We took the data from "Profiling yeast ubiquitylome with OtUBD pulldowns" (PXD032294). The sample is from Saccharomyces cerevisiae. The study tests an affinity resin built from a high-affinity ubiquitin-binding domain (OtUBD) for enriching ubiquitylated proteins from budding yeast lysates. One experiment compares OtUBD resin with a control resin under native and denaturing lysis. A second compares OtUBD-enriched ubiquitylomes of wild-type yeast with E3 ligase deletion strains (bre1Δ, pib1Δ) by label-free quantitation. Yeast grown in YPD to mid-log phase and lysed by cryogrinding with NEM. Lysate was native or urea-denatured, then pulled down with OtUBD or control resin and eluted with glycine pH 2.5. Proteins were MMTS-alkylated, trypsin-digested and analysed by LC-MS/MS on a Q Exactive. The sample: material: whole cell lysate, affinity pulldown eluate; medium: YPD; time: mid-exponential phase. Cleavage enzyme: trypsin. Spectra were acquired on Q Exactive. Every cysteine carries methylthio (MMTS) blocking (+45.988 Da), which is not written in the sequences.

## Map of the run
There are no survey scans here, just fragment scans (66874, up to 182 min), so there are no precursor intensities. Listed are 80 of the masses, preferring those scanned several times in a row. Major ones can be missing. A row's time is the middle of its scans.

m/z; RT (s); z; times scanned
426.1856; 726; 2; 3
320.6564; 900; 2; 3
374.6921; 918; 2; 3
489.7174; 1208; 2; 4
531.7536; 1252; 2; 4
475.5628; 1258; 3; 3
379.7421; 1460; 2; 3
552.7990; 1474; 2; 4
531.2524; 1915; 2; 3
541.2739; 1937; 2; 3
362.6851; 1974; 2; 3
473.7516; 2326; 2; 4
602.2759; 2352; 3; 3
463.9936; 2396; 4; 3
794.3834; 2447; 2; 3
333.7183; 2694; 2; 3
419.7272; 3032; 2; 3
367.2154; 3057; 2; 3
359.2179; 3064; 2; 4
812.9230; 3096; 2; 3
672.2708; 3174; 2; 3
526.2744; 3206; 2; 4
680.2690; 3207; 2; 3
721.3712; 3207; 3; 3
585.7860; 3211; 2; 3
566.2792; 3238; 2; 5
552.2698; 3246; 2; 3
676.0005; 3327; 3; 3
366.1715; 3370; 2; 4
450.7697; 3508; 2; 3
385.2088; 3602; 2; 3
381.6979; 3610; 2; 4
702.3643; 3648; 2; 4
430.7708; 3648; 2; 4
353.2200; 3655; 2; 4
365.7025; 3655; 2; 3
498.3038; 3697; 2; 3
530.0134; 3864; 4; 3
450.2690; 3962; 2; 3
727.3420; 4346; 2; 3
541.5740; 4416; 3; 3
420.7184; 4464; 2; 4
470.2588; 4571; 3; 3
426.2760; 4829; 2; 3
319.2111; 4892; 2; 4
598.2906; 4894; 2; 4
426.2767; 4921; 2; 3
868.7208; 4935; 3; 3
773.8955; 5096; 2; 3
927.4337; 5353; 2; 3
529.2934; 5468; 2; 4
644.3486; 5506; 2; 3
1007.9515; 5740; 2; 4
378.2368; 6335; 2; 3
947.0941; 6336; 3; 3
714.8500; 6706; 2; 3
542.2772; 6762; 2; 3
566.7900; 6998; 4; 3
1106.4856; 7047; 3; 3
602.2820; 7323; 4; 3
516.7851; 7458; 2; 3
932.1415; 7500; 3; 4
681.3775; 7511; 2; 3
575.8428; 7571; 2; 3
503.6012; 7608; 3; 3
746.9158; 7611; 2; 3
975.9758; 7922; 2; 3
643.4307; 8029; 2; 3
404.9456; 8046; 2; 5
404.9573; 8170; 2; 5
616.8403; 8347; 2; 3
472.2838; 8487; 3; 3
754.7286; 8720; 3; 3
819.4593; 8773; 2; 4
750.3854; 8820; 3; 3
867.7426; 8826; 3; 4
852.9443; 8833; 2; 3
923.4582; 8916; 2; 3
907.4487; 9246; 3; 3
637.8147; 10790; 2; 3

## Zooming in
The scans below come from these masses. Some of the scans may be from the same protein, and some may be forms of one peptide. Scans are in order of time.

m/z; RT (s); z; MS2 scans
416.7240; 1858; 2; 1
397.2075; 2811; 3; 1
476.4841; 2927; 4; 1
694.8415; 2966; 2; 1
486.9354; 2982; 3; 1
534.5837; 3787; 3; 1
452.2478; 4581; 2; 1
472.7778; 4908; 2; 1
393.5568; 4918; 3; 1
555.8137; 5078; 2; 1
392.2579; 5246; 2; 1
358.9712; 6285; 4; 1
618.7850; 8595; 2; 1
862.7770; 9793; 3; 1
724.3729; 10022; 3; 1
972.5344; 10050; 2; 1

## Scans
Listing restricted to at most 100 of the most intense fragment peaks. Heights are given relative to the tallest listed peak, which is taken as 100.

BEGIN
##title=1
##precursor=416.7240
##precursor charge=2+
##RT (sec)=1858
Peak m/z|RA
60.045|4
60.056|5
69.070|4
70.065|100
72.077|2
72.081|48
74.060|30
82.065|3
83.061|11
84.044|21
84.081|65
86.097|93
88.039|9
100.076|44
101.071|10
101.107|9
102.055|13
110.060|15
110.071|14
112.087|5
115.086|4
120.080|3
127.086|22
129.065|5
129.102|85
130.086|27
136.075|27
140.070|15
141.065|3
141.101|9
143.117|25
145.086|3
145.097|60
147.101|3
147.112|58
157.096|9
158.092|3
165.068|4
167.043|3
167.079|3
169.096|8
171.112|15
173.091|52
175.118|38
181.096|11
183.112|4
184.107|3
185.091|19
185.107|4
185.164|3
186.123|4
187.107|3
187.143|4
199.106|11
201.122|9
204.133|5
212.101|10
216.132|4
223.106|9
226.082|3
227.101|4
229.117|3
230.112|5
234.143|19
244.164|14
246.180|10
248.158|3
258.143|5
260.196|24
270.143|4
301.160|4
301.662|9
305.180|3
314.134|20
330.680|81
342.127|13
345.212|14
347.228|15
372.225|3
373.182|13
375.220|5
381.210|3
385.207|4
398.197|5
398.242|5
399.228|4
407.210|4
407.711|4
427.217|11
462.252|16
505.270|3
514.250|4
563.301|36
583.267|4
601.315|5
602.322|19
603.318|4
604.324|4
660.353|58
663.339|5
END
Suggested sequence: ATPTDLSK
Match probability: 0.99
Protein: Malate synthase 1 (MLS1, P30952)
Explained peaks:
147.11  y1+
234.14  y2+
347.23  y3+
462.25  y4+
563.30  y5+
660.35  y6+
330.68  y6++
173.09  b2+
270.14  b3+
129.10  y1-H2O+
130.09  y1-NH3+
216.13  y2-H2O+
145.10  a2+
171.11  internal TP-CO
181.10  internal TP-H2O
183.11  internal LS-H2O
199.11  internal TP
201.12  internal LS
229.12  internal DL
314.13  internal PTD
427.22  internal PTDL
514.25  internal PTDLS
60.05  imm. S
70.07  imm. P
74.06  imm. T
84.08  imm. K-NH3
86.10  imm. L/I
88.04  imm. D
101.11  imm. K

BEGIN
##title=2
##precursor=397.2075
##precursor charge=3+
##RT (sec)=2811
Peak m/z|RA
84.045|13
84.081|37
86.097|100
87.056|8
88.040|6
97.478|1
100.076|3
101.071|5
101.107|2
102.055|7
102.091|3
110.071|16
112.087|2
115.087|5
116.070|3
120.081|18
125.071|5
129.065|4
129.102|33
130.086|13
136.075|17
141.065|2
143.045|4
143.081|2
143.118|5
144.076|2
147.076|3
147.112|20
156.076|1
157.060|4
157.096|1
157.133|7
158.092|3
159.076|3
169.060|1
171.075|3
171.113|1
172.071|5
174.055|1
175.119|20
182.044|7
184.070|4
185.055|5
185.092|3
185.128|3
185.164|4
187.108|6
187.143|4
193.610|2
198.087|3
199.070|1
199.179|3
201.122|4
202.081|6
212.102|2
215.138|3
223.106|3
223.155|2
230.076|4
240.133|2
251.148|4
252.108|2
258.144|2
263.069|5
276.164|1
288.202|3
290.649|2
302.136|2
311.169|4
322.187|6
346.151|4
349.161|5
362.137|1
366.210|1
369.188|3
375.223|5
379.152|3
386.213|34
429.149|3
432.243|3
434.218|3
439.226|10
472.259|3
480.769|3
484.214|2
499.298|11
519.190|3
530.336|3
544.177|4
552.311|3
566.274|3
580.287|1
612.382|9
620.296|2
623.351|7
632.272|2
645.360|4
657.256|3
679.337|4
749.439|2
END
Suggested sequence: NDPNHILPNR
Match probability: 0.99
Protein: Malate synthase 1 (MLS1, P30952)
Explained peaks:
175.12  y1+
386.21  y3+
193.61  y3++
499.30  y4+
612.38  y5+
749.44  y6+
375.22  y6++
432.24  y7++
480.77  y8++
230.08  b2+
158.09  y1-NH3+
369.19  y3-NH3+
472.26  y8-NH3++
87.06  a1+
202.08  a2+
349.16  internal PNH
86.10  imm. L/I
88.04  imm. D
110.07  imm. H
112.09  imm. R-NH3

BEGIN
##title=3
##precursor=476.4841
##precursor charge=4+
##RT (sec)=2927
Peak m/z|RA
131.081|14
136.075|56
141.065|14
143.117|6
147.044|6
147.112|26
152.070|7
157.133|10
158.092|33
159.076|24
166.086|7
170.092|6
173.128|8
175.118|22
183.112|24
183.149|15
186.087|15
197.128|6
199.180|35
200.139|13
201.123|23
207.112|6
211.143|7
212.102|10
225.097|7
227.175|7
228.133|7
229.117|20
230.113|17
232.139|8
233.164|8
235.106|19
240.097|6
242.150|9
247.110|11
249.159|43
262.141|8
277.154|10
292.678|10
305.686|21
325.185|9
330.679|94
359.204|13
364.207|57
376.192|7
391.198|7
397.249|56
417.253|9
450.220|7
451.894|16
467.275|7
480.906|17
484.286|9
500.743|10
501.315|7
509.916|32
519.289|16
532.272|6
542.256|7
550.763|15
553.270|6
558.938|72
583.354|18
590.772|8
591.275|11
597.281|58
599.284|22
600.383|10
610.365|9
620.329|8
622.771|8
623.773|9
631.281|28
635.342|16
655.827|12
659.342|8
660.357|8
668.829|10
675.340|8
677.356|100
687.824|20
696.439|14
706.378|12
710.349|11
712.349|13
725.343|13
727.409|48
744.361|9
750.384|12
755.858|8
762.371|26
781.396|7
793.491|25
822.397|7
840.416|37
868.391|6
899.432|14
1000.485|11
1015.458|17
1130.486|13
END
Suggested sequence: NATGALLNM[Oxidation]THSEENRK with an M+1 precursor
Match probability: 0.90
Protein: Vacuolar protein 8 (VAC8, P39968)
Explained peaks:
147.11  y1+
417.25  y3+
675.34  y5+
762.37  y6+
899.43  y7+
450.22  y7++
1000.49  y8+
500.74  y8++
631.28  y10++
687.82  y11++
744.36  y12++
186.09  b2+
1130.49  y9-NH3+
599.28  y10-CH4SO++
622.77  y10-NH3++
655.83  y11-CH4SO++
158.09  a2+

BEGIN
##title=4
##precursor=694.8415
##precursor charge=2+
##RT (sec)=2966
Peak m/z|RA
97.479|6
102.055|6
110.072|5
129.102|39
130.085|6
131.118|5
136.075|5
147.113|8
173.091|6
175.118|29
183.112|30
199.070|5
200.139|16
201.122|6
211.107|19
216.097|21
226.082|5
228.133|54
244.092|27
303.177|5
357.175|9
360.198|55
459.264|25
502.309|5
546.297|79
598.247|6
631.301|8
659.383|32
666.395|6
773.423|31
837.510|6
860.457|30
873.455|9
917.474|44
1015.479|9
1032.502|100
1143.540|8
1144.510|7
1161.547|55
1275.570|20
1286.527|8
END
Suggested sequence: INEN[Deamidated]GSNLSVGQR
Match probability: 0.99
Protein: Bile pigment transporter 1 (BPT1, P14772)
Explained peaks:
175.12  y1+
303.18  y2+
360.20  y3+
459.26  y4+
546.30  y5+
659.38  y6+
773.42  y7+
860.46  y8+
917.47  y9+
1032.50  y10+
1161.55  y11+
228.13  b2+
357.18  b3+
1015.48  y10-NH3+
1143.54  y11-H2O+
1144.51  y11-NH3+
211.11  b2-NH3+
598.25  b6-H2O+
200.14  a2+
183.11  internal LS-H2O
201.12  internal LS
216.10  internal NE-CO
226.08  internal NE-H2O
244.09  internal NE
102.06  imm. E

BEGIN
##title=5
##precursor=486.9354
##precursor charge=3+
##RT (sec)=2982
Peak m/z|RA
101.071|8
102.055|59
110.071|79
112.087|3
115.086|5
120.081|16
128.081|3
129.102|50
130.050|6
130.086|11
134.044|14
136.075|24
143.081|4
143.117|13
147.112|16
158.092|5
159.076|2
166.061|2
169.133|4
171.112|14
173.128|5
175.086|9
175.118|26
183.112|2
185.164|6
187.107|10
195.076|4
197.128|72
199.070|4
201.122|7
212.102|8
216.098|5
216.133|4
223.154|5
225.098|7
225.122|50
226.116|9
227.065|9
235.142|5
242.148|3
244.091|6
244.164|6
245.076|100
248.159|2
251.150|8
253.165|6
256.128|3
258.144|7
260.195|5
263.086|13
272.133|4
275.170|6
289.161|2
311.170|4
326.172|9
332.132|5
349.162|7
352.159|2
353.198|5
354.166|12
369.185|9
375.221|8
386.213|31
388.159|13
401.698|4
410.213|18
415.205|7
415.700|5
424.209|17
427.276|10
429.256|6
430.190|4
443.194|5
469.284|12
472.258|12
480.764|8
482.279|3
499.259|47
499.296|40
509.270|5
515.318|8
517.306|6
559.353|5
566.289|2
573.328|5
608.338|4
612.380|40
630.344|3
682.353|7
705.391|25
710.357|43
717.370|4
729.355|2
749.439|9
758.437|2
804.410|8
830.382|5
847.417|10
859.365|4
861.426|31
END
Against scan 2, this peptide measures about 269.18 Da heavier. Recurring here: that scan's y1+, y3+, y4+, y5+, y6+ and y6++. Shifted by that mass: scan 2's b2+ to 499.26 (b4+ here).
Suggested sequence: LRNDPNHILPNR
Match probability: 0.99
Protein: Malate synthase 1 (MLS1, P30952)
Explained peaks:
175.12  y1+
289.16  y2+
386.21  y3+
499.30  y4+
612.38  y5+
749.44  y6+
375.22  y6++
499.26  b4+
710.36  b6+
847.42  b7+
424.21  b7++
158.09  y1-NH3+
272.13  y2-NH3+
369.19  y3-NH3+
472.26  y8-NH3++
253.17  b2-NH3+
830.38  b7-NH3+
415.21  b7-H2O++
415.70  b7-NH3++
349.16  internal PNH
110.07  imm. H
112.09  imm. R-NH3

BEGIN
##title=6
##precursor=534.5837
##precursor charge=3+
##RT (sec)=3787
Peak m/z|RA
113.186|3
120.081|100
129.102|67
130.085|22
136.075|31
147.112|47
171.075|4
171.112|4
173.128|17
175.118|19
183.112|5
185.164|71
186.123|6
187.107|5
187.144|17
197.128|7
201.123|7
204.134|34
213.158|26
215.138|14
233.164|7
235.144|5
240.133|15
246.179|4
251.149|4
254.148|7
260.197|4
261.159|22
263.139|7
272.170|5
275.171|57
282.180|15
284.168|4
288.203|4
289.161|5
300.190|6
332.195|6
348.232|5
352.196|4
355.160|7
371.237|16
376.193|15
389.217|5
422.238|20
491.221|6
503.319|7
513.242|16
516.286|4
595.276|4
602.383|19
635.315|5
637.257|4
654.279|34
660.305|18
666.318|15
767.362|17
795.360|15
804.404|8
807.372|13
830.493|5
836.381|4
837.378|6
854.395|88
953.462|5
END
Suggested sequence: TLHQDAEFFDNHK
Match probability: 0.99
Protein: ATP-dependent permease MDL2, mitochondrial (MDL2, P33311)
Explained peaks:
147.11  y1+
284.17  y2+
513.24  y4+
660.31  y5+
807.37  y6+
215.14  b2+
352.20  b3+
595.28  b5+
666.32  b6+
795.36  b7+
129.10  y1-H2O+
130.09  y1-NH3+
197.13  b2-H2O+
187.14  a2+
767.36  a7+
120.08  imm. F

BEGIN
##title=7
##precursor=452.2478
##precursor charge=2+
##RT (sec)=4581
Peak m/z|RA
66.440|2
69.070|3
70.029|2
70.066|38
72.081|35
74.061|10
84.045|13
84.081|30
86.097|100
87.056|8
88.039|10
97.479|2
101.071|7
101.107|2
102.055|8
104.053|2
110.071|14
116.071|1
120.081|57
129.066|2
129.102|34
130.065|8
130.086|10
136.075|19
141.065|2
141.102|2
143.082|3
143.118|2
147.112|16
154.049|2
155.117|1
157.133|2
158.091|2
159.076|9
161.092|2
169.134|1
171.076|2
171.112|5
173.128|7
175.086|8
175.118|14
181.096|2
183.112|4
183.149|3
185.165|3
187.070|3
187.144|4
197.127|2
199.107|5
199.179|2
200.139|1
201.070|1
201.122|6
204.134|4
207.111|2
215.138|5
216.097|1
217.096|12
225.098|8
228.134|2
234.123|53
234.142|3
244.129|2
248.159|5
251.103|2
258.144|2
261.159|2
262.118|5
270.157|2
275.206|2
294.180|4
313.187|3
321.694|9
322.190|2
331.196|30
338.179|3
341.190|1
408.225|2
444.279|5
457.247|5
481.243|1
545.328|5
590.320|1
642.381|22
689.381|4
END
Suggested sequence: NFPTLPSK
Match probability: 0.90
Protein: Bile pigment transporter 1 (BPT1, P14772)
Explained peaks:
147.11  y1+
234.14  y2+
331.20  y3+
444.28  y4+
545.33  y5+
642.38  y6+
321.69  y6++
262.12  b2+
129.10  y1-H2O+
130.09  y1-NH3+
313.19  y3-H2O+
87.06  a1+
234.12  a2+
171.11  internal PT-CO
181.10  internal PT-H2O
187.14  internal TL-CO
197.13  internal TL-H2O
199.11  internal PT
215.14  internal TL
70.07  imm. P
74.06  imm. T
84.08  imm. K-NH3
86.10  imm. L/I
101.11  imm. K
120.08  imm. F

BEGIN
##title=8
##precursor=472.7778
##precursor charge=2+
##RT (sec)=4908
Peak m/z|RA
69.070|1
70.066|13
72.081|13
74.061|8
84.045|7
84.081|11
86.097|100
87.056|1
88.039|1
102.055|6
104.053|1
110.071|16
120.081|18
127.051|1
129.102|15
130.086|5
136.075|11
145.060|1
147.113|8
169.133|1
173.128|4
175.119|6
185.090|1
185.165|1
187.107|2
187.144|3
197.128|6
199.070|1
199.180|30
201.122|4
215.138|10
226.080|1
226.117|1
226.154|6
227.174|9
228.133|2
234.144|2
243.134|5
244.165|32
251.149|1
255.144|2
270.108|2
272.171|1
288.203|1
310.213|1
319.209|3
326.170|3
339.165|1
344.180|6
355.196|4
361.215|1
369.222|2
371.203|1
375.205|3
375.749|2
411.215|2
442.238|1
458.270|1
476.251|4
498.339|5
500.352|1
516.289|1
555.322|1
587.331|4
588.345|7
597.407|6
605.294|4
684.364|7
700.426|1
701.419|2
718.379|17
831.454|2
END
Suggested sequence: IILETMPK
Match probability: 0.99
Protein: AP-1 complex subunit gamma-1 (APL4, Q12028)
Explained peaks:
147.11  y1+
244.17  y2+
375.21  y3+
476.25  y4+
605.29  y5+
718.38  y6+
831.45  y7+
227.17  b2+
129.10  y1-H2O+
130.09  y1-NH3+
226.15  y2-H2O+
199.18  a2+
215.14  internal LE-CO
243.13  internal LE
326.17  internal LET-H2O
344.18  internal LET
70.07  imm. P
74.06  imm. T
84.05  imm. E-H2O
84.08  imm. K-NH3
86.10  imm. L/I
102.06  imm. E
104.05  imm. M

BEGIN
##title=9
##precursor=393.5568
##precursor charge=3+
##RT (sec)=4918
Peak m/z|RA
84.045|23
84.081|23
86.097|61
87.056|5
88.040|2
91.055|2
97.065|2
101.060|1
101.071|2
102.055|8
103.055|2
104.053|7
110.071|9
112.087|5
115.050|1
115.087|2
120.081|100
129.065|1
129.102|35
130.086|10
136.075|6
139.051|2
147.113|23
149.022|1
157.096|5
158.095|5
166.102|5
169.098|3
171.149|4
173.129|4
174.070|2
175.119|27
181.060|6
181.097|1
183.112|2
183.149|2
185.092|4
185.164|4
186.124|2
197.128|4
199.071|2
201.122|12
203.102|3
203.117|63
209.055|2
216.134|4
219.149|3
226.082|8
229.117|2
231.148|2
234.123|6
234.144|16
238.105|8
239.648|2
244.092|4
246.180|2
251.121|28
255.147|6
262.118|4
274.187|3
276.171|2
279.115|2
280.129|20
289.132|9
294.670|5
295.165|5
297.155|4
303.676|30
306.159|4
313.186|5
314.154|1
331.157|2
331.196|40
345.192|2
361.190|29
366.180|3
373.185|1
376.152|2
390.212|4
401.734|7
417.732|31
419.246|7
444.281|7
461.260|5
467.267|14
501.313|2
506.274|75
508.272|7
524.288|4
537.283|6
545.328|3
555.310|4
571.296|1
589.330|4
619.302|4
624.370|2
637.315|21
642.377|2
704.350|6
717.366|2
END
Compared with scan 7, the neutral mass is about 275.17 Da heavier. Shared peaks include scan 7's y1+, y2+, y3+, y4+, y5+ and y6+. Moved by the same mass: scan 7's b2+ to 537.28 (b4+ here).
Suggested sequence: FKNFPTLPSK
Match probability: 0.99
Protein: Bile pigment transporter 1 (BPT1, P14772)
Explained peaks:
147.11  y1+
234.14  y2+
331.20  y3+
166.10  y3++
444.28  y4+
545.33  y5+
642.38  y6+
276.17  b2+
390.21  b3+
537.28  b4+
129.10  y1-H2O+
130.09  y1-NH3+
216.13  y2-H2O+
313.19  y3-H2O+
157.10  y3-H2O++
624.37  y6-H2O+
373.19  b3-NH3+
717.37  b6-H2O+
84.08  imm. K-NH3
86.10  imm. L/I
87.06  imm. N
120.08  imm. F

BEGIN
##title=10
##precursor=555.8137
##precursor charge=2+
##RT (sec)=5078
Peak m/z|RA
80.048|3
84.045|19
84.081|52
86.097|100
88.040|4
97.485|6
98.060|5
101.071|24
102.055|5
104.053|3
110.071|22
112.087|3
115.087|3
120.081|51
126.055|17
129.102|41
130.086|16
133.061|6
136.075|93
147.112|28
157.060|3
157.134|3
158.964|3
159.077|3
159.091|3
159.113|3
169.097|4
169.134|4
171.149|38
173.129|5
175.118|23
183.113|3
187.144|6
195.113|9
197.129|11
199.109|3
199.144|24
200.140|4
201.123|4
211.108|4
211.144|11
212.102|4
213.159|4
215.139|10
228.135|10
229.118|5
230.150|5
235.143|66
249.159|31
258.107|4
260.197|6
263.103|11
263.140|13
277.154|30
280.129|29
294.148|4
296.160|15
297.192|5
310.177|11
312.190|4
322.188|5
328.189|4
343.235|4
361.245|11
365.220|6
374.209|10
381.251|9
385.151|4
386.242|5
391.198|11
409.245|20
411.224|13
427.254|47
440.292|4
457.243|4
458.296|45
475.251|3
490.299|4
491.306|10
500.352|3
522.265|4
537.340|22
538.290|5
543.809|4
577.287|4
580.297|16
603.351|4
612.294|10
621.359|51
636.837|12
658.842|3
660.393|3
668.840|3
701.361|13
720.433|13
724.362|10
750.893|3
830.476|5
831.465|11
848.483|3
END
Suggested sequence: YVQVPLYTK
Match probability: 0.98
Protein: Importin subunit beta-5 (KAP114, P53067)
Explained peaks:
147.11  y1+
411.22  y3+
621.36  y5+
720.43  y6+
848.48  y7+
263.14  b2+
391.20  b3+
129.10  y1-H2O+
130.09  y1-NH3+
230.15  y2-H2O+
603.35  y5-H2O+
830.48  y7-H2O+
831.47  y7-NH3+
235.14  a2+
374.21  internal PLY
84.05  imm. Q-NH3
84.08  imm. K-NH3
86.10  imm. L/I
101.07  imm. Q
136.08  imm. Y

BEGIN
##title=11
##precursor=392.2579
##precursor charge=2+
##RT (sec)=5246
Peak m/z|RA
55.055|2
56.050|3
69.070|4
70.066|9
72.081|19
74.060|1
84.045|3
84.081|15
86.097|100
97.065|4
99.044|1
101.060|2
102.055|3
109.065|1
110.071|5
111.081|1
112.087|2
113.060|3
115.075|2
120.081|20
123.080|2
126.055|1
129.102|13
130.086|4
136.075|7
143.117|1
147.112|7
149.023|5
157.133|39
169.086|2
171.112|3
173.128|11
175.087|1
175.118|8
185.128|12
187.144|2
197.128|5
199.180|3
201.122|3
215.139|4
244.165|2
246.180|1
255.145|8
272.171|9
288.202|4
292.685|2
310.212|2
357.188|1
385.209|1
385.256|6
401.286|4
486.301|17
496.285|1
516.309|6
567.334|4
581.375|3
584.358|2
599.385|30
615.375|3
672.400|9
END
Suggested sequence: AILTIPR
Match probability: 0.80
Protein: Importin subunit beta-5 (KAP114, P53067), if the peptide is right
Explained peaks:
175.12  y1+
272.17  y2+
385.26  y3+
486.30  y4+
599.39  y5+
185.13  b2+
255.15  y2-NH3+
581.38  y5-H2O+
157.13  a2+
187.14  internal LT-CO
197.13  internal LT-H2O
215.14  internal LT
70.07  imm. P
74.06  imm. T
86.10  imm. L/I
112.09  imm. R-NH3

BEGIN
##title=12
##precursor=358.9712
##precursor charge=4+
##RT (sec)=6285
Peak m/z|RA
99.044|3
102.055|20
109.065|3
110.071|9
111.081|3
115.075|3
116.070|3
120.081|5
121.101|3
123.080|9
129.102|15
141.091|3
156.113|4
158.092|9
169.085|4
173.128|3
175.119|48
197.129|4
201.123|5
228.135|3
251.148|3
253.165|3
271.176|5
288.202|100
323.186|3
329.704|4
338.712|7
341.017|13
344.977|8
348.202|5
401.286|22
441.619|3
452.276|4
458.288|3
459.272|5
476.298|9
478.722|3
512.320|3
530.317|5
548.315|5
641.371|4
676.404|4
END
Suggested sequence: KPLHLSLNEIIR
Match probability: 0.99
Protein: Transmembrane 9 superfamily member 3 (TMN3, P40071)
Explained peaks:
175.12  y1+
288.20  y2+
401.29  y3+
476.30  b4+
197.13  b5+++
676.40  b6+
338.71  b6++
452.28  b8++
158.09  y1-NH3+
271.18  y2-NH3+
512.32  y4-H2O+
458.29  b4-H2O+
459.27  b4-NH3+
329.70  b6-H2O++
173.13  internal LS-CO
201.12  internal LS
228.14  internal LN
251.15  internal LH
348.20  internal PLH
548.32  internal PLHLS
102.06  imm. E
110.07  imm. H

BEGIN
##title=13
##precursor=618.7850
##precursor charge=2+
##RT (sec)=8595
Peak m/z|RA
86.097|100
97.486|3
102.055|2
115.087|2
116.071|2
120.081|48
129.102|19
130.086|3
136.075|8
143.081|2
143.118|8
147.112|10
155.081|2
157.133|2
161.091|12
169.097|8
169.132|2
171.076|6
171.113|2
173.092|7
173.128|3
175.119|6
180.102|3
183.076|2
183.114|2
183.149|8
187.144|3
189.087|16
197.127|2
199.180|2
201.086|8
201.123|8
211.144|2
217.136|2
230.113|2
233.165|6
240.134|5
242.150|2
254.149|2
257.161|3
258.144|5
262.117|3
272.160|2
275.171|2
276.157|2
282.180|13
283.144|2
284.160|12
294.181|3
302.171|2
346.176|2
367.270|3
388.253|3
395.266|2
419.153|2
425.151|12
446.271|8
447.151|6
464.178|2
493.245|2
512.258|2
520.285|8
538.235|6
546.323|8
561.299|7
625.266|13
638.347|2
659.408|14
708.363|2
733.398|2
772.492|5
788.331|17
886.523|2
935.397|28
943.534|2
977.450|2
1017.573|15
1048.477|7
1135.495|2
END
Suggested sequence: TSIFYSLCEK
Match probability: 0.99
Protein: Bile pigment transporter 1 (BPT1, P14772)
Explained peaks:
147.11  y1+
276.16  y2+
425.15  y3+
538.24  y4+
625.27  y5+
788.33  y6+
935.40  y7+
1048.48  y8+
189.09  b2+
302.17  b3+
129.10  y1-H2O+
130.09  y1-NH3+
258.14  y2-H2O+
171.08  b2-H2O+
284.16  b3-H2O+
161.09  a2+
173.13  internal SI-CO
183.11  internal SI-H2O
201.12  internal SI
86.10  imm. L/I
102.06  imm. E
120.08  imm. F
136.08  imm. Y

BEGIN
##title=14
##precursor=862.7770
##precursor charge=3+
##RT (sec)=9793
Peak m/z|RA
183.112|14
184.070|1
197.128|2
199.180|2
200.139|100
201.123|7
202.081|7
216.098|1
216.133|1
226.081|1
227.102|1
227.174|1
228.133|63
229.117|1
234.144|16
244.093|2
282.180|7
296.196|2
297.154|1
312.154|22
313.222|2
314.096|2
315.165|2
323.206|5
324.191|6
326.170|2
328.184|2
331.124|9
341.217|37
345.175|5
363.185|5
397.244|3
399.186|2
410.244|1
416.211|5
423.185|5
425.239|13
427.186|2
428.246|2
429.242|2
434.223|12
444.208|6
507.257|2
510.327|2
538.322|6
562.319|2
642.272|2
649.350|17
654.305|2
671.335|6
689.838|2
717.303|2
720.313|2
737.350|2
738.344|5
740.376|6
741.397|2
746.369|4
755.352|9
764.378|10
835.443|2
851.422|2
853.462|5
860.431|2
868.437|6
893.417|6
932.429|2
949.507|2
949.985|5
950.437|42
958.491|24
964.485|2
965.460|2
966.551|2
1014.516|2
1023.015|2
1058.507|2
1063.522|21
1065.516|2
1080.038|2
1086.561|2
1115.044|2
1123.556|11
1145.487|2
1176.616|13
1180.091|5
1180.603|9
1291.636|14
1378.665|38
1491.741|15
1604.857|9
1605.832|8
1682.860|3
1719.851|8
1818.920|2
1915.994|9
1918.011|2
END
Suggested sequence: NLISNEPVDLLSDLLGEDSKAESK
Match probability: 0.99
Protein: AP-1 complex subunit gamma-1 (APL4, Q12028)
Explained peaks:
234.14  y2+
363.19  y3+
434.22  y4+
562.32  y5+
649.35  y6+
764.38  y7+
893.42  y8+
950.44  y9+
1063.52  y10+
1176.62  y11+
1291.64  y12+
1378.67  y13+
689.84  y13++
1491.74  y14+
746.37  y14++
1719.85  y16+
860.43  y16++
1818.92  y17+
1915.99  y18+
958.49  y18++
1023.02  y19++
1080.04  y20++
1123.56  y21++
1180.09  y22++
228.13  b2+
341.22  b3+
428.25  b4+
671.34  b6+
216.13  y2-H2O+
345.18  y3-H2O+
416.21  y4-H2O+
932.43  y9-H2O+
851.42  y16-H2O++
949.99  y18-NH3++
1014.52  y19-NH3++
1115.04  y21-NH3++
323.21  b3-H2O+
324.19  b3-NH3+
410.24  b4-H2O+
654.31  b6-NH3+
964.49  b9-H2O+
965.46  b9-NH3+
200.14  a2+
313.22  a3+
183.11  internal IS-H2O
184.07  internal SN-H2O
197.13  internal PV
199.18  internal LI-CO
201.12  internal IS
202.08  internal SN
216.10  internal NE-CO
226.08  internal NE-H2O
227.10  internal EP
227.17  internal LI
229.12  internal DL
244.09  internal NE
297.15  internal ISN-H2O
312.15  internal PVD
315.17  internal ISN
326.17  internal EPV
328.18  internal VDL
331.12  internal SNE
425.24  internal PVDL
444.21  internal ISNE
538.32  internal PVDLL
1180.60  y22++ 13C

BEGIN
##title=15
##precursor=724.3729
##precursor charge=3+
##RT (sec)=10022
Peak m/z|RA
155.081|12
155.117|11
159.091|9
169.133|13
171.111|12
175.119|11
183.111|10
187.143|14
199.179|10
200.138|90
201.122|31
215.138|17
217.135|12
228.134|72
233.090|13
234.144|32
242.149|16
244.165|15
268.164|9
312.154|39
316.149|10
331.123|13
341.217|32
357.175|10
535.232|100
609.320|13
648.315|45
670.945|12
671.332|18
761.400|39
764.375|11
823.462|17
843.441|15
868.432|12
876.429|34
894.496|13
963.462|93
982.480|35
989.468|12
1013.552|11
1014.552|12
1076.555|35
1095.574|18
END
Relative to scan 14, this peptide measures about 415.21 Da lighter. The peaks in common include that scan's b2+, b3+, b6+ and y2+. Moved by the same mass: that scan's y9+ to 535.23 (y5+ here), y10+ to 648.32 (y6+ here), y11+ to 761.40 (y7+ here), y12+ to 876.43 (y8+ here), y13+ to 963.46 (y9+ here).
Suggested sequence: NLISNEPVDLLSDLLGEDSK
Match probability: 0.99
Protein: AP-1 complex subunit gamma-1 (APL4, Q12028)
Explained peaks:
234.14  y2+
535.23  y5+
648.32  y6+
761.40  y7+
876.43  y8+
963.46  y9+
1076.56  y10+
228.13  b2+
341.22  b3+
671.33  b6+
982.48  b9+
1095.57  b10+
316.15  y6-NH3++
200.14  a2+
171.11  internal LG
183.11  internal IS-H2O
201.12  internal IS
312.15  internal PVD
331.12  internal SNE

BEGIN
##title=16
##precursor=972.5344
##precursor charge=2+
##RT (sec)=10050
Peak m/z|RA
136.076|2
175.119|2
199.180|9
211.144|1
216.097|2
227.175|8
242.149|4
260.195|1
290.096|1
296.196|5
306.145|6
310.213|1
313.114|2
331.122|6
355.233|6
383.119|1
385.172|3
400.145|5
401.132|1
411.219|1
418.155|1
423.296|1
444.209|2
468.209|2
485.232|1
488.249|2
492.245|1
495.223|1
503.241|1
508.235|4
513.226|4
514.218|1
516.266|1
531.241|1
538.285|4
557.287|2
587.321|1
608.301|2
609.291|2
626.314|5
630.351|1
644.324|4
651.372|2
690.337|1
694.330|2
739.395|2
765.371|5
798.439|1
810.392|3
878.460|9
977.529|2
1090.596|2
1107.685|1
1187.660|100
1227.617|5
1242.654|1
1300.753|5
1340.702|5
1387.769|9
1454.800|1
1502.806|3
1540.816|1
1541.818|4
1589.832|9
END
Suggested sequence: LIQSDSIPLVLASVACIR
Match probability: 0.99
Protein: Vacuolar protein 8 (VAC8, P39968)
Explained peaks:
175.12  y1+
508.24  y4+
694.33  y6+
765.37  y7+
878.46  y8+
977.53  y9+
1090.60  y10+
1187.66  y11+
1300.75  y12+
1387.77  y13+
1502.81  y14+
1589.83  y15+
227.18  b2+
355.23  b3+
557.29  b5+
644.32  b6+
626.31  b6-H2O+
739.40  b7-H2O+
199.18  a2+
211.14  internal IP
216.10  internal QS
242.15  internal IQ
290.10  internal SDS
310.21  internal PLV
313.11  internal QSD-H2O
331.12  internal QSD
418.16  internal QSDS
423.30  internal IPLV
444.21  internal IQSD

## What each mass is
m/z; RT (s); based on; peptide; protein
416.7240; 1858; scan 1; ATPTDLSK; MLS1
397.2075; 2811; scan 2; NDPNHILPNR; MLS1
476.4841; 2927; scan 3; NATGALLNM[Oxidation]THSEENRK with an M+1 precursor; VAC8
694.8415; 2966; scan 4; INEN[Deamidated]GSNLSVGQR; BPT1
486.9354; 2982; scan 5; LRNDPNHILPNR; MLS1
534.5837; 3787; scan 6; TLHQDAEFFDNHK; MDL2
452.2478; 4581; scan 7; NFPTLPSK; BPT1
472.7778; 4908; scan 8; IILETMPK; APL4
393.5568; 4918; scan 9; FKNFPTLPSK; BPT1
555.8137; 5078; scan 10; YVQVPLYTK; KAP114
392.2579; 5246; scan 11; AILTIPR (uncertain); KAP114, if the peptide is right
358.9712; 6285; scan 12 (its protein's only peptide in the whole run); KPLHLSLNEIIR; TMN3 (rests on one peptide)
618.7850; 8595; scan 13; TSIFYSLCEK; BPT1
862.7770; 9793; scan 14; NLISNEPVDLLSDLLGEDSKAESK; APL4
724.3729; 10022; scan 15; NLISNEPVDLLSDLLGEDSK; APL4
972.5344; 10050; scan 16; LIQSDSIPLVLASVACIR; VAC8

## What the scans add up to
- Scans 1, 2 and 5: 3 peptides of Malate synthase 1 (MLS1, P30952). These scans cover residues 298-309 and 546-553 of its 554 residues.
- Scans 3 and 16: 2 peptides of Vacuolar protein 8 (VAC8, P39968). These scans cover residues 186-202 and 300-317 of its 578 residues.
- Scans 4, 7, 9 and 13: 4 peptides of Bile pigment transporter 1 (BPT1, P14772). These scans cover residues 62-71, 1449-1461 and 1545-1554 of its 1559 residues.
- Scans 8, 14 and 15: 3 peptides of AP-1 complex subunit gamma-1 (APL4, Q12028). These scans cover residues 623-630 and 647-670 of its 832 residues.